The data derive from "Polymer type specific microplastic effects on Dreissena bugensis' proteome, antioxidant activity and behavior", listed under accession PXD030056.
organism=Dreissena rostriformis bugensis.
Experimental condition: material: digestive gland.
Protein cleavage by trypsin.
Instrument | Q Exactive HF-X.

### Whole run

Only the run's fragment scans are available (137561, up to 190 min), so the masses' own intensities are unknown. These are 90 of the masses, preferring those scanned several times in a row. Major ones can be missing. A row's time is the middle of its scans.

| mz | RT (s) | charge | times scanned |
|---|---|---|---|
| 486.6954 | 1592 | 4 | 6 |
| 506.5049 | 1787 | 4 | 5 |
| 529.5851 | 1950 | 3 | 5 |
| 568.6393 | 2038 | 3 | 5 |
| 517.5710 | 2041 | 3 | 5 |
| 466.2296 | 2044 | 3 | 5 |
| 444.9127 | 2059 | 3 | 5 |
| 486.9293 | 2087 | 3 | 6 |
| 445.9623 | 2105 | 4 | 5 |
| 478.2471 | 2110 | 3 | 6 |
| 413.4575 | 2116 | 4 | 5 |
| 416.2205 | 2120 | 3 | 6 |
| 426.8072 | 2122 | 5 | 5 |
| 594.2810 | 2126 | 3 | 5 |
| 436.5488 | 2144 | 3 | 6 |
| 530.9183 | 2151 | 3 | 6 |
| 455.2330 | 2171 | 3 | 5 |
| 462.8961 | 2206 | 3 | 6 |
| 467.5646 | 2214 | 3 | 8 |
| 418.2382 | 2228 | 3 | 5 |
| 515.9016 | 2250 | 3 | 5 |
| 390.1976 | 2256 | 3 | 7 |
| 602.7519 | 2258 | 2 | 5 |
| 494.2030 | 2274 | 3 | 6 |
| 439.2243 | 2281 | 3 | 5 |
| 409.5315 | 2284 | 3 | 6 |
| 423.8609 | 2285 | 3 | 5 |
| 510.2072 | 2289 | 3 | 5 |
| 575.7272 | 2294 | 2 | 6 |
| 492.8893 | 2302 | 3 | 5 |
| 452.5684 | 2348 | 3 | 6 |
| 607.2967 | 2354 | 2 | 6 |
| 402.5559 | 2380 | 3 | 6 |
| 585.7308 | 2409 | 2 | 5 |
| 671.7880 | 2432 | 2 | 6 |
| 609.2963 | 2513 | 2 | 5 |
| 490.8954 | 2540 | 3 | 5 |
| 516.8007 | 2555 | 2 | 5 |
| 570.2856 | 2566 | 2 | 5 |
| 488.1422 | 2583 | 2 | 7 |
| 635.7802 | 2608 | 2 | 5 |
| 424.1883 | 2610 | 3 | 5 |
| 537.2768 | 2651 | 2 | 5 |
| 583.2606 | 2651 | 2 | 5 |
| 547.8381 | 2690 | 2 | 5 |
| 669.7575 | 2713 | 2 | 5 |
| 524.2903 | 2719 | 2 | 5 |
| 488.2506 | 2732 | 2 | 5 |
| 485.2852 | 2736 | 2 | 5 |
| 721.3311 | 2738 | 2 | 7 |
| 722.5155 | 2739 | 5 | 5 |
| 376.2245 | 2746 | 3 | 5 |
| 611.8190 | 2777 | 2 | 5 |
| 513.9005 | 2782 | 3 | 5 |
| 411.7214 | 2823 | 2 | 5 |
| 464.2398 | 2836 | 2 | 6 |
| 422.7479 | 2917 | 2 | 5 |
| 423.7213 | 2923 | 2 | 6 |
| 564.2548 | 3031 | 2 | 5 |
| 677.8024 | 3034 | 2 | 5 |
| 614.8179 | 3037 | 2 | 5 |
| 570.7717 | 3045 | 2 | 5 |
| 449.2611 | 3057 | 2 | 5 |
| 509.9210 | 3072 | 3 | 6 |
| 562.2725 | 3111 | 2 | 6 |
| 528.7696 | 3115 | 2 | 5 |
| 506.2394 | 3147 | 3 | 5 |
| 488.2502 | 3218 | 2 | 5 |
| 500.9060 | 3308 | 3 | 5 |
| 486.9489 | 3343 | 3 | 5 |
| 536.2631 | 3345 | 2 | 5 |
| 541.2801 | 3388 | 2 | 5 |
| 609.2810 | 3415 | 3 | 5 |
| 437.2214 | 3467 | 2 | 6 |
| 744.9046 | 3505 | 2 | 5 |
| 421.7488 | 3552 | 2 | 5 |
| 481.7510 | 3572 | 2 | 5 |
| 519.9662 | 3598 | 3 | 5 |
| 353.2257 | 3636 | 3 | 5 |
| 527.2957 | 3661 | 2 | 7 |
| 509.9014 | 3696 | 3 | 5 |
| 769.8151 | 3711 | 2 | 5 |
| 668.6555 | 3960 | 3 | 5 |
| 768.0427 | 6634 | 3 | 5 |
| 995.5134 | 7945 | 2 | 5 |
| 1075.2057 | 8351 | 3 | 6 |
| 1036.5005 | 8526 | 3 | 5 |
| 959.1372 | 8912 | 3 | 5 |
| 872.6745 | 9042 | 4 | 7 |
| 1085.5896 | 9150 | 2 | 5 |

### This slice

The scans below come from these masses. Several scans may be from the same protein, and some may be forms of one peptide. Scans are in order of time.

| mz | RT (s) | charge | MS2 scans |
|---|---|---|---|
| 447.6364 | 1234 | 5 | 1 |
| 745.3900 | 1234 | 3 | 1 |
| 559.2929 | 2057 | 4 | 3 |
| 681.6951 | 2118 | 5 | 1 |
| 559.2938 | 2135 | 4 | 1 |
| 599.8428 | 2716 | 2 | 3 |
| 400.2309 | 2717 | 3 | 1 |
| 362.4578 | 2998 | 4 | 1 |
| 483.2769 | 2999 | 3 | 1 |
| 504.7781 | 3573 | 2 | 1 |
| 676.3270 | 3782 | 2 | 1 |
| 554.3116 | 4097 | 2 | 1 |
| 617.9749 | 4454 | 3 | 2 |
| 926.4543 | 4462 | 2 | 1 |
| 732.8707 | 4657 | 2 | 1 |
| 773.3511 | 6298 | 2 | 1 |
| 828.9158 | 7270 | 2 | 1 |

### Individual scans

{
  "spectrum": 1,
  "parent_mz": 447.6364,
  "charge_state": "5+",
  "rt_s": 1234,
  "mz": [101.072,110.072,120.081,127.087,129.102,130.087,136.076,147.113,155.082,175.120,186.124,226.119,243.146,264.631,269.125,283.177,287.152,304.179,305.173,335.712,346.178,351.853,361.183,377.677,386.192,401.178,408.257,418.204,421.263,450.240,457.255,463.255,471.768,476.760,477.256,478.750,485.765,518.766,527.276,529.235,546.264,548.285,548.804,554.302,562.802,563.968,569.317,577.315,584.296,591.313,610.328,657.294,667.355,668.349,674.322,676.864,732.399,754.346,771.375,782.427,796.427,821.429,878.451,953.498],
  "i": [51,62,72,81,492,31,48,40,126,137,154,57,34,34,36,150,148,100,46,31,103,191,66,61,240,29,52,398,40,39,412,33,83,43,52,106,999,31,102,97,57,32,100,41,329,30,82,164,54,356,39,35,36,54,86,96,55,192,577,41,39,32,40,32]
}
Match: FRPIRQDGPGGPTKPGTQ[Ammonia-loss]GER
Estimated probability: 70%
Other contenders: something else (30%)
Peak labels: Q immonium = 101.072, F immonium = 120.081, internal GP-CO = 127.087, internal GP = 155.082, y1 = 175.120, internal GPGG = 269.125, internal KPG = 283.177, b2-NH3 = 287.152, b2 = 304.179, b7^3 = 305.173, b5^2 = 335.712, y10^3 = 351.853, y3 = 361.183, b7^2 = 457.255, b8-H2O^2 = 476.760, b8-NH3^2 = 477.256, y9^2 = 478.750, b8^2 = 485.765, y10-NH3^2 = 518.766, y10^2 = 527.276, b10^2 = 562.802, y12^2 = 584.296, b11^2 = 591.313, internal PIRQDG = 667.355, b8-NH3 = 953.498

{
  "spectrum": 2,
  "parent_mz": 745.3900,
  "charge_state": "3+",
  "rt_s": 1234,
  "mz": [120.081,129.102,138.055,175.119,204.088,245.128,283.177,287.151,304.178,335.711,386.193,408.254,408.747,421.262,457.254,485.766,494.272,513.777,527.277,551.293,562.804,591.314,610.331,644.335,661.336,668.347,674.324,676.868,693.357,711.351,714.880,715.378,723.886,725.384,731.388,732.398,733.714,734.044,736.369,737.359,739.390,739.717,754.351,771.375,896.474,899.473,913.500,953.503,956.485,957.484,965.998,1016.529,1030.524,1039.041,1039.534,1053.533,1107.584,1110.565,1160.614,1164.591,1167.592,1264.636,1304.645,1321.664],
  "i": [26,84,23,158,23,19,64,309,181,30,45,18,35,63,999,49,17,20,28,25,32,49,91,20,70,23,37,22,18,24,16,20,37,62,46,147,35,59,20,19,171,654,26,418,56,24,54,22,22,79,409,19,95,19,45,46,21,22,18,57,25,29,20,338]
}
Match: FRPIRQDGPGGPTKPGTQ[Ammonia-loss]GER
Estimated probability: 65%
Other contenders: something else (35%)
Peak labels: F immonium = 120.081, y1 = 175.119, internal KPG = 283.177, b2-NH3 = 287.151, b2 = 304.178, b5^2 = 335.711, b7^2 = 457.254, b8^2 = 485.766, y10^2 = 527.277, b10^2 = 562.804, b11^2 = 591.314, internal PIRQD = 610.331, y19^3 = 644.335, y14^2 = 661.336, prec-H2O^3 = 739.390, prec-NH3^3 = 739.717, b7-NH3 = 896.474, b7 = 913.500, b8-NH3 = 953.503, y9 = 956.485, b19-NH3^2 = 957.484, b19^2 = 965.998, b20^2 = 1030.524, y10 = 1053.533, b10-NH3 = 1107.584, y11 = 1110.565, b11-NH3 = 1164.591, y12 = 1167.592, y13 = 1264.636, y14-NH3 = 1304.645, y14 = 1321.664

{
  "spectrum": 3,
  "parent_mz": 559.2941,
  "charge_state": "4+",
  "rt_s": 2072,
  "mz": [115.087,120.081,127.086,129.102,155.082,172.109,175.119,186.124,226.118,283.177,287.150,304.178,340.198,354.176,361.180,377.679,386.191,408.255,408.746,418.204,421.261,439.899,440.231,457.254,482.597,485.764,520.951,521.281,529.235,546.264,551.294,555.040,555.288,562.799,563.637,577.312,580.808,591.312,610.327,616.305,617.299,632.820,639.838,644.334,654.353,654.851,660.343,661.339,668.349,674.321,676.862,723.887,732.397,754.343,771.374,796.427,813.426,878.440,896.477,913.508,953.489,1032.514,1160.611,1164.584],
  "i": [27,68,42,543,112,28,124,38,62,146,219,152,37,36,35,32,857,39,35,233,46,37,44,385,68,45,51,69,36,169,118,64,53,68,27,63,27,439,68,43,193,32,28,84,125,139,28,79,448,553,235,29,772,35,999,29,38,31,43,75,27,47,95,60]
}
Match: FRPIRQDGPGGPTKPGTQ[Ammonia-loss]GER
Estimated probability: 35%
Other contenders: something else (65%)
Peak labels: F immonium = 120.081, y1 = 175.119, internal KPG = 283.177, b2-NH3 = 287.150, b2 = 304.178, y3 = 361.180, b7^2 = 457.254, b8^2 = 485.764, prec-NH3^4 = 555.040, prec-NH3^4 M+1 = 555.288, b10^2 = 562.799, b11^2 = 591.312, internal PIRQD = 610.327, y13^2 = 632.820, b12^2 = 639.838, b19^3 = 644.334, y14^2 = 661.339, b7-NH3 = 896.477, b7 = 913.508, b8-NH3 = 953.489, b11-NH3 = 1164.584

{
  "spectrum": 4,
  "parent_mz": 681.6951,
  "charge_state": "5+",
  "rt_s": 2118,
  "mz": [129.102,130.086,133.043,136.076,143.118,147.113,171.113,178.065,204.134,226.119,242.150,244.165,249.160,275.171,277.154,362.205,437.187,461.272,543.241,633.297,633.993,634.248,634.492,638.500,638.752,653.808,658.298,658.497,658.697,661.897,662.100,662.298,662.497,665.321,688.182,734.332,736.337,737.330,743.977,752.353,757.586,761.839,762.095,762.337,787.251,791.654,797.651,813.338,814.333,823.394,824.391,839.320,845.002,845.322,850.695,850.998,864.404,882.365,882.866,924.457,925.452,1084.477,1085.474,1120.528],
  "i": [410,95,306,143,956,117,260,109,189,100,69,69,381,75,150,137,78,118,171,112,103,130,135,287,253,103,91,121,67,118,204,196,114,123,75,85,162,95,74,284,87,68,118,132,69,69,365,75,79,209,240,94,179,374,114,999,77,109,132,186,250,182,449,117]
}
Match: unknown

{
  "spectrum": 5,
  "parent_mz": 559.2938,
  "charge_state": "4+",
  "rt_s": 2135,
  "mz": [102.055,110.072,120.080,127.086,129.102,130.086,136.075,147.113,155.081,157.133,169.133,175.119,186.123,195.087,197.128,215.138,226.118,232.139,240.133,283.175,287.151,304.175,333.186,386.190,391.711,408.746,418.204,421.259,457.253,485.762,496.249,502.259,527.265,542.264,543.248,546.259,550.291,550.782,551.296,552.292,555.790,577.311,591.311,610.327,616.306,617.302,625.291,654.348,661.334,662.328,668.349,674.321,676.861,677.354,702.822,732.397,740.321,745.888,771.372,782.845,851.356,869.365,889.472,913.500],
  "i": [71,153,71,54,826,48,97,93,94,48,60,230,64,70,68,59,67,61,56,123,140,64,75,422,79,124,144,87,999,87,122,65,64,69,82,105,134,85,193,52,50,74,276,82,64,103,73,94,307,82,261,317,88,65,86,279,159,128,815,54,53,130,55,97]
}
Match: FRPIRQDGPGGPTKPGTQ[Ammonia-loss]GER
Estimated probability: 35%
Other contenders: something else (65%)
Peak labels: E immonium = 102.055, F immonium = 120.080, y1 = 175.119, internal KPG = 283.175, b2-NH3 = 287.151, b2 = 304.175, b7^2 = 457.253, b8^2 = 485.762, y10^2 = 527.265, y11^2 = 555.790, b11^2 = 591.311, internal PIRQD = 610.327, y14^2 = 661.334, b14-NH3^2 = 745.888, b7 = 913.500

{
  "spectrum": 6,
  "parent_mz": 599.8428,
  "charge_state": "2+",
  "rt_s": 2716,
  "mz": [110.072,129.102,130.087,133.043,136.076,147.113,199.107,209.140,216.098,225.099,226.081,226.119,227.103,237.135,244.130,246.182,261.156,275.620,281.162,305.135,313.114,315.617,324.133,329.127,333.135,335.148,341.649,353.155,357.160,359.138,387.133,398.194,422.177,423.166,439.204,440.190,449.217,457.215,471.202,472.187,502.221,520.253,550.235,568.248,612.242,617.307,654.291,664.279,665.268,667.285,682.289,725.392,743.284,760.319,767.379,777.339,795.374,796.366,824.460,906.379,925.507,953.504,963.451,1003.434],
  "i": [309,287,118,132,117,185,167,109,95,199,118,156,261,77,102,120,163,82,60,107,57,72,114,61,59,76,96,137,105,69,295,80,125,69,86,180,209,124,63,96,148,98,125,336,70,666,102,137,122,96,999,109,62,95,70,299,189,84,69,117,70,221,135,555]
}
Match: TRPLGAEVEVK
Estimated probability: 90%
Peak labels: y1-H2O = 129.102, y1-NH3 = 130.087, y1 = 147.113, y2 = 246.182, b7 = 725.392, b8 = 824.460, a9 = 925.507, b9 = 953.504

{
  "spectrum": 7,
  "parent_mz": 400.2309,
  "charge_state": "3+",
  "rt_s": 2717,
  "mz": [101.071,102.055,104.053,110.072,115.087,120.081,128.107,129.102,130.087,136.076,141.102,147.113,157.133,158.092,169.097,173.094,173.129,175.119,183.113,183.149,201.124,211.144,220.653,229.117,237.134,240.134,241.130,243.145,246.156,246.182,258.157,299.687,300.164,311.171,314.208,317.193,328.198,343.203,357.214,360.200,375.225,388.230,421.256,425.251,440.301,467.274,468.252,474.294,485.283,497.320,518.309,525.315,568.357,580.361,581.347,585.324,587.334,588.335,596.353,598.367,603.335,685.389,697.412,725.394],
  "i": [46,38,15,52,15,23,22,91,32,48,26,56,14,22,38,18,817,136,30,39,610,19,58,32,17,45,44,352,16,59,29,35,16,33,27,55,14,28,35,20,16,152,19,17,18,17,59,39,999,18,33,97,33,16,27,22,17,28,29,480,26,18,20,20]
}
The same neutral mass as scan 6, in a different charge state and at about the same time. Shared peaks include that scan's b7, y1 and y2.
Match: TRPLGAEVEVK
Estimated probability: 90%
Peak labels: E immonium = 102.055, y1-H2O = 129.102, y1-NH3 = 130.087, y1 = 147.113, b2-NH3 = 241.130, y2 = 246.182, b2 = 258.157, y3-H2O = 357.214, y3 = 375.225, b9-H2O^2 = 468.252, y4 = 474.294, a5 = 497.320, b5 = 525.315, a6 = 568.357, y5-H2O = 585.324, b6 = 596.353, y5 = 603.335, b7 = 725.394

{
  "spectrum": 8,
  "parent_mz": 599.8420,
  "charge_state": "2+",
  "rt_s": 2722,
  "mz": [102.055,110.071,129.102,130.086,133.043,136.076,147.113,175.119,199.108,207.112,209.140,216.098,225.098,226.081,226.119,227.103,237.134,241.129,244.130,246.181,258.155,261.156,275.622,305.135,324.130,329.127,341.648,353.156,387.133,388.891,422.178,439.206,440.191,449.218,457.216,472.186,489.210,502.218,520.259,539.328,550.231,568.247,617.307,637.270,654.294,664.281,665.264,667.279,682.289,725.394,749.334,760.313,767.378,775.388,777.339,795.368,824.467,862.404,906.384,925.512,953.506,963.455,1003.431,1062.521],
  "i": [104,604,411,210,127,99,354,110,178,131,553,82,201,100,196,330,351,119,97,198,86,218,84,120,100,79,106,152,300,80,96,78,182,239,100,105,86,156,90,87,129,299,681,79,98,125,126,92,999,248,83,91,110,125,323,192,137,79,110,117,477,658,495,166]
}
Same neutral mass as scan 7, at another charge and at about the same time. Recurring here: that scan's b2, b7, y1 and y2.
Match: TRPLGAEVEVK
Estimated probability: 90%
Peak labels: E immonium = 102.055, y1-H2O = 129.102, y1-NH3 = 130.086, y1 = 147.113, b2-NH3 = 241.129, y2 = 246.181, b2 = 258.155, b7 = 725.394, b8 = 824.467, a9 = 925.512, b9 = 953.506

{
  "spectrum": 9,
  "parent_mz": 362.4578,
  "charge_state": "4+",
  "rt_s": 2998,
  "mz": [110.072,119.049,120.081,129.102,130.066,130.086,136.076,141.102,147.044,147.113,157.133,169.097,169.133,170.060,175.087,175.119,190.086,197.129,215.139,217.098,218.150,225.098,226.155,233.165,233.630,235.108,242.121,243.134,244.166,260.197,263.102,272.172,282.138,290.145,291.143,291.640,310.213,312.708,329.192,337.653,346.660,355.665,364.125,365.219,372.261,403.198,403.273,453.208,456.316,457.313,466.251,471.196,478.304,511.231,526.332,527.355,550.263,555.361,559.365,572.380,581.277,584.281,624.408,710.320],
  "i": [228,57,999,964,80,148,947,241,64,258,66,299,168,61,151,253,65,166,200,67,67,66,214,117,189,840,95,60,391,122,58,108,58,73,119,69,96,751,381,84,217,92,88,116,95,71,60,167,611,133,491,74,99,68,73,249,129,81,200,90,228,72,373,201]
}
Match: KFDHALYSLKPK
Estimated probability: 60%
Other contenders: something else (40%)
Peak labels: H immonium = 110.072, F immonium = 120.081, y1-H2O = 129.102, y1-NH3 = 130.086, Y immonium = 136.076, y1 = 147.113, y2-H2O = 226.155, y2 = 244.166, b5-H2O^2 = 291.143, b5-NH3^2 = 291.640, y3 = 372.261, internal FDHA = 471.196, b4-NH3 = 511.231, y5 = 572.380, b5-H2O = 581.277

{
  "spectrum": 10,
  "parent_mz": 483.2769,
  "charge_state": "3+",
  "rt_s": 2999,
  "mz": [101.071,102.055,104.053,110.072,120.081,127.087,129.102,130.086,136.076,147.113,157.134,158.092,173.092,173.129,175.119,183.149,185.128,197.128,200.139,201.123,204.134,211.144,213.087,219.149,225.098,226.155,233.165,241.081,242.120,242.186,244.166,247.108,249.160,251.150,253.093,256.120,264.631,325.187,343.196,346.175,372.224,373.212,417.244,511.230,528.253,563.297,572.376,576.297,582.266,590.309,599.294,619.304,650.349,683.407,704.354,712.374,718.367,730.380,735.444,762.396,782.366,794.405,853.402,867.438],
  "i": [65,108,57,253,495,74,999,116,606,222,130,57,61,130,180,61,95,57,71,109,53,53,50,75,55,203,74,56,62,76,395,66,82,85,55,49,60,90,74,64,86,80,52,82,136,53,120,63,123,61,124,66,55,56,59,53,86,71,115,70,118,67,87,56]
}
Match: KFDHALYSLKPK isolated at M+1
Estimated probability: 99%
Peak labels: H immonium = 110.072, F immonium = 120.081, y1-H2O = 129.102, y1-NH3 = 130.086, Y immonium = 136.076, y1 = 147.113, y2-H2O = 226.155, y2 = 244.166, b4-NH3^2 = 256.120, b4^2 = 264.631, b4-NH3 = 511.230, b4 = 528.253, y5 = 572.376, b5-NH3 = 582.266, b5 = 599.294, b6 = 712.374, y6 = 735.444

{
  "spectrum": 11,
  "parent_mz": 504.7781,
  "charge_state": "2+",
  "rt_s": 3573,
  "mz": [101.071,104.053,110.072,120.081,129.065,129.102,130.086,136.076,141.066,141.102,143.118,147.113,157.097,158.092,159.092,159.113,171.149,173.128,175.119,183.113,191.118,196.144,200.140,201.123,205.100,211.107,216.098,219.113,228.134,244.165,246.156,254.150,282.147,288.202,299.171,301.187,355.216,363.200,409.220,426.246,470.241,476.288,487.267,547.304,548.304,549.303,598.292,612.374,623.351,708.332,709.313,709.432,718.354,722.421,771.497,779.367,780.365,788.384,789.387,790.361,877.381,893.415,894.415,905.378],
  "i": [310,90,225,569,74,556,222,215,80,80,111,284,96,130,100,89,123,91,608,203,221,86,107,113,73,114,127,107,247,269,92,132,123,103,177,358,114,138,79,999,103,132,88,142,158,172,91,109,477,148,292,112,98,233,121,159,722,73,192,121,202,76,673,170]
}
Match: ASQVFLSTR
Estimated probability: 99%
Peak labels: Q immonium = 101.071, F immonium = 120.081, b2-H2O = 141.066, y1-NH3 = 158.092, y1 = 175.119, y3 = 363.200, y4 = 476.288, y5 = 623.351, y6 = 722.421

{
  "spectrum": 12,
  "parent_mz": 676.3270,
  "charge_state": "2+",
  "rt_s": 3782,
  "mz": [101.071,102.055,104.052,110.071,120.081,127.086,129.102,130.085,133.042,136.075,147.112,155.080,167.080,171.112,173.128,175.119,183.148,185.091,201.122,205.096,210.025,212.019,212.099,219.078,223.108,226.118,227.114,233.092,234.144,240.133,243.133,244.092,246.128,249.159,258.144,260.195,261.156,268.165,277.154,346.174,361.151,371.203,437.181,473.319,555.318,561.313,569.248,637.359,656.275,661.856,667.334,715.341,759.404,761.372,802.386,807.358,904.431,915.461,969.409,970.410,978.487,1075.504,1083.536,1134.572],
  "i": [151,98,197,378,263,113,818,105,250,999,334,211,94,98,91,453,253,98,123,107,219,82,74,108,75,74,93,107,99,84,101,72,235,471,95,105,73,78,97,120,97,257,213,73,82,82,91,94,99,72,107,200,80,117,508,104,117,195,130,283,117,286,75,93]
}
Match: LYC[Carbamidomethyl]ISC[Carbamidomethyl]AIHSK
Estimated probability: 99%
Peak labels: H immonium = 110.071, y1-H2O = 129.102, y1-NH3 = 130.085, C(cam) immonium = 133.042, Y immonium = 136.075, y1 = 147.112, y2 = 234.144, a2 = 249.159, b2 = 277.154, internal C[Carbamidomethyl]IS = 361.151, y3 = 371.203, b3 = 437.181, y5 = 555.318, prec-H2O^2 = 667.334, y6 = 715.341, y7 = 802.386, y8 = 915.461, y9 = 1075.504

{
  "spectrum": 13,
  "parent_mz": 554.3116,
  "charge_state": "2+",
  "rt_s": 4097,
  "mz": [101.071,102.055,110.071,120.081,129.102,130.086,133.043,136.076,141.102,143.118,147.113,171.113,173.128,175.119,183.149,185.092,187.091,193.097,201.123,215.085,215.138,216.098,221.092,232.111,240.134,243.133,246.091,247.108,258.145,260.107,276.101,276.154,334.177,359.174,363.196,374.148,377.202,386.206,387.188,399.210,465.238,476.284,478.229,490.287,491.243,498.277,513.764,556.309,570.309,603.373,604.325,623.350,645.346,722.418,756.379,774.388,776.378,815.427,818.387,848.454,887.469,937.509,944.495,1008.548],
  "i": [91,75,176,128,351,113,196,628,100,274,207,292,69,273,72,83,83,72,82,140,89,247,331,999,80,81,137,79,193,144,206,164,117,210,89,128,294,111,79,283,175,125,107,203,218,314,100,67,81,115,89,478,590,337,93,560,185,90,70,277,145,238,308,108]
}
Compared with scan 11, this peptide measures about 99.07 Da heavier. Shared peaks include scan 11's y1, y3, y4, y5 and y6.
Match: VASQVFLSTR
Estimated probability: 99%
Peak labels: Q immonium = 101.071, F immonium = 120.081, a2 = 143.118, b2 = 171.113, y1 = 175.119, b3-H2O = 240.134, b3 = 258.145, y3 = 363.196, b4 = 386.206, y4 = 476.284, y5 = 623.350, y6 = 722.418, b8-NH3 = 815.427, y8 = 937.509, y9 = 1008.548

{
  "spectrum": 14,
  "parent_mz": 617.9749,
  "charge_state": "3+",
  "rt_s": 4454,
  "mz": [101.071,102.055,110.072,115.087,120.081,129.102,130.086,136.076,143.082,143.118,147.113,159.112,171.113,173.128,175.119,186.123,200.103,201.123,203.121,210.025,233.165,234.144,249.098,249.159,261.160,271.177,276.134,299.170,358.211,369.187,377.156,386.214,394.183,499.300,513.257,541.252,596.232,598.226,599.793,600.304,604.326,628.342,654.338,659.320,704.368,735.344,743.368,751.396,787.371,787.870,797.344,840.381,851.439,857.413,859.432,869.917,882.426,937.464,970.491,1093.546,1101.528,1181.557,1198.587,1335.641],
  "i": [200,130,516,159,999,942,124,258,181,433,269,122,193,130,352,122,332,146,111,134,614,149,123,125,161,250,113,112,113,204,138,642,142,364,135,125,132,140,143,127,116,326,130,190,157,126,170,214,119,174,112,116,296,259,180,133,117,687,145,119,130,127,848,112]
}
Match: unassigned

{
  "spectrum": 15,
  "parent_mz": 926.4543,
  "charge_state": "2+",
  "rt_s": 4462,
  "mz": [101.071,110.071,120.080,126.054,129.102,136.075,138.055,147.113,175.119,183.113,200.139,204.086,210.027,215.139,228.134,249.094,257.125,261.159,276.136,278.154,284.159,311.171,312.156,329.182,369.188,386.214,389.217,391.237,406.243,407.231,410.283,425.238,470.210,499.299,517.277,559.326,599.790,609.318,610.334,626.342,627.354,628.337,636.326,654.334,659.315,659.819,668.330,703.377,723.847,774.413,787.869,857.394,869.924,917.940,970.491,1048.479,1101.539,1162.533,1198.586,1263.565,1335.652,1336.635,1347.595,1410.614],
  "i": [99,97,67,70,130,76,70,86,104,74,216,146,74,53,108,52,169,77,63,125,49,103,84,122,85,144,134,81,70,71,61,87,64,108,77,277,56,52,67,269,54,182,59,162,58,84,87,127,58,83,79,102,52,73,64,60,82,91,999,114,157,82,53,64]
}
Match: no reliable match

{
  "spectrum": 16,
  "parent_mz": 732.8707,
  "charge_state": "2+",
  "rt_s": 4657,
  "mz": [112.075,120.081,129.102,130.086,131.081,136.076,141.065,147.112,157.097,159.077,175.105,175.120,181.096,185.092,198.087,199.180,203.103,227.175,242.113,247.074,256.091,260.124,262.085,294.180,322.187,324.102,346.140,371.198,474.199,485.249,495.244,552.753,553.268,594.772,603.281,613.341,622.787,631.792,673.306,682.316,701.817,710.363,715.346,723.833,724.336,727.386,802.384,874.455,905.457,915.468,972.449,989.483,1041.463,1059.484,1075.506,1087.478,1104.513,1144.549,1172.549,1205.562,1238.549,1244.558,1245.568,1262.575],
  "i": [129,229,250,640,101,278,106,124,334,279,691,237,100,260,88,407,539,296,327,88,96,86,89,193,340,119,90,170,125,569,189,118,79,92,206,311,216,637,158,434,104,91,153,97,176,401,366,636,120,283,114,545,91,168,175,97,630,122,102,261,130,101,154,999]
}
Relative to scan 12, this peptide measures about 113.09 Da heavier. The peaks in common include scan 12's y1, y3, y6, y7, y8 and y9.
Match: LLYC[Carbamidomethyl]ISC[Carbamidomethyl]AIHSK
Estimated probability: 99%
Peak labels: y1-H2O = 129.102, y1-NH3 = 130.086, Y immonium = 136.076, y1 = 147.112, a2 = 199.180, b2 = 227.175, y3 = 371.198, y6 = 715.346, y7 = 802.384, y8 = 915.468, y9 = 1075.506, y10 = 1238.549

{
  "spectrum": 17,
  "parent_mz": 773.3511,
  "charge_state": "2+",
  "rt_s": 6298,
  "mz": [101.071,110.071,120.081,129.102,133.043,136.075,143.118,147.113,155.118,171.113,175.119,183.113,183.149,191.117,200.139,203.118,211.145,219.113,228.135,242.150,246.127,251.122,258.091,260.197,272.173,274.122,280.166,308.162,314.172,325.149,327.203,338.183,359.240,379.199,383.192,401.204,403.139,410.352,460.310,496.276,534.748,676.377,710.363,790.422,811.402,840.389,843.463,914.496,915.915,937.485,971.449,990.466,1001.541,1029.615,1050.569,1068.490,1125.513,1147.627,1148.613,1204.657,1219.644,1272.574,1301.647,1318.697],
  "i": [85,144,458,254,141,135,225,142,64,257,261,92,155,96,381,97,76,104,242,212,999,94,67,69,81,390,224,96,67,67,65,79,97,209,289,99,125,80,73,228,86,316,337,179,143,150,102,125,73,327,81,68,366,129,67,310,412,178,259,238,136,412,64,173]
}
Match: C[Carbamidomethyl]IFGPC[Carbamidomethyl]TPYQFR
Estimated probability: 99%
Peak labels: Q immonium = 101.071, F immonium = 120.081, a1 = 133.043, Y immonium = 136.075, y1 = 175.119, a2 = 246.127, b2 = 274.122, y8^2 = 534.748, y5 = 710.363, y6 = 811.402, y7 = 971.449, y8 = 1068.490, y9 = 1125.513, y10 = 1272.574

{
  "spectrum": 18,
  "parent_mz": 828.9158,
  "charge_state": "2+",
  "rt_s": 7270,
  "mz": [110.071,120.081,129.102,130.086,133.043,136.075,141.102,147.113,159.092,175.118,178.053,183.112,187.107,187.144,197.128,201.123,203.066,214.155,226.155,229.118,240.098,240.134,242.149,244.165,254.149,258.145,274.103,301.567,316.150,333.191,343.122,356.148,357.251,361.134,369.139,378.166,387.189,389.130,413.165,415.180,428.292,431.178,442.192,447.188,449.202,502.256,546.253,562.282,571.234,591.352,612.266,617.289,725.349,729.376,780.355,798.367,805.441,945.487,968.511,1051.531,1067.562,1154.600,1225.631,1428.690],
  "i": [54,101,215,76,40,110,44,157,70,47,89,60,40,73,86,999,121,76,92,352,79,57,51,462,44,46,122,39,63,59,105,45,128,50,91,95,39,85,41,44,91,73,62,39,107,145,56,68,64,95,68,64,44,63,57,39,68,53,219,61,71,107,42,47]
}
Match: DISDASVYDVYALPK isolated at M+1
Estimated probability: 99%
Peak labels: y1-H2O = 129.102, y1-NH3 = 130.086, Y immonium = 136.075, y1 = 147.113, internal SV = 187.107, a2 = 201.123, internal SD = 203.066, y2-H2O = 226.155, b2 = 229.118, internal ASV-H2O = 240.134, y2 = 244.165, internal ASV = 258.145, internal SDA = 274.103, b3 = 316.150, y3 = 357.251, internal SDAS = 361.134, internal VYD = 378.166, internal ISDA = 387.189, b4-H2O = 413.165, y4 = 428.292, b4 = 431.178, internal DVYA = 449.202, b6-H2O = 571.234, y5 = 591.352, y7 = 805.441, y8 = 968.511, y9 = 1067.562, y10 = 1154.600, y11 = 1225.631

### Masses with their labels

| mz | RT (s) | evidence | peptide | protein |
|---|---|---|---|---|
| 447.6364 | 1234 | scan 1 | FRPIRQDGPGGPTKPGTQ[Ammonia-loss]GER (uncertain) | 40S ribosomal protein S26 (A0A9D4IAB1), if the peptide is right |
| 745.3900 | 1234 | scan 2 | FRPIRQDGPGGPTKPGTQ[Ammonia-loss]GER (uncertain) | 40S ribosomal protein S26 (A0A9D4IAB1), if the peptide is right |
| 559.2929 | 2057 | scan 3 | FRPIRQDGPGGPTKPGTQ[Ammonia-loss]GER (only a guess) | 40S ribosomal protein S26 (A0A9D4IAB1), if the peptide is right |
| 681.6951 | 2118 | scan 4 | unknown | - |
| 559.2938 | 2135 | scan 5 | FRPIRQDGPGGPTKPGTQ[Ammonia-loss]GER (only a guess) | 40S ribosomal protein S26 (A0A9D4IAB1), if the peptide is right |
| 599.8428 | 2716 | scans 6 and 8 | TRPLGAEVEVK | Flavin-containing monooxygenase (A0A9D4J7X5) |
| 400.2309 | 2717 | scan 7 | TRPLGAEVEVK | Flavin-containing monooxygenase (A0A9D4J7X5) |
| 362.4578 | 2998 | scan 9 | KFDHALYSLKPK (uncertain) | Flavin-containing monooxygenase (A0A9D4J7X5), if the peptide is right |
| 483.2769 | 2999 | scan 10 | KFDHALYSLKPK isolated at M+1 | Flavin-containing monooxygenase (A0A9D4J7X5) |
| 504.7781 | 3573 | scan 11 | ASQVFLSTR | Flavin-containing monooxygenase (A0A9D4J7X5) |
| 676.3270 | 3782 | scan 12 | LYC[Carbamidomethyl]ISC[Carbamidomethyl]AIHSK | 40S ribosomal protein S26 (A0A9D4IAB1) |
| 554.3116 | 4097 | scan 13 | VASQVFLSTR | Flavin-containing monooxygenase (A0A9D4J7X5) |
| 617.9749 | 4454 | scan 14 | unknown | - |
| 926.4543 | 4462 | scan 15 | unknown | - |
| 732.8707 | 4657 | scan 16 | LLYC[Carbamidomethyl]ISC[Carbamidomethyl]AIHSK | 40S ribosomal protein S26 (A0A9D4IAB1) |
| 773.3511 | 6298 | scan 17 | C[Carbamidomethyl]IFGPC[Carbamidomethyl]TPYQFR | Flavin-containing monooxygenase (A0A9D4J7X5) |
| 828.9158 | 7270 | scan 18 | DISDASVYDVYALPK isolated at M+1 | 40S ribosomal protein S26 (A0A9D4IAB1) |

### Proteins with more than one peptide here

- Scans 6, 7, 8, 10, 11, 13 and 17: 5 peptides of Flavin-containing monooxygenase (DPMN_151996, A0A9D4J7X5, Dreissena polymorpha). These scans cover residues 204-213, 260-271, 460-471 and 498-508 of its 534 residues. Scan 9 may belong here too.
- Scans 12, 16 and 18: 3 peptides of 40S ribosomal protein S26 (DPMN_188718, A0A9D4IAB1, Dreissena polymorpha). These scans cover residues 52-66 and 71-82 of its 126 residues. Scans 1, 2, 3 and 5 may belong here too.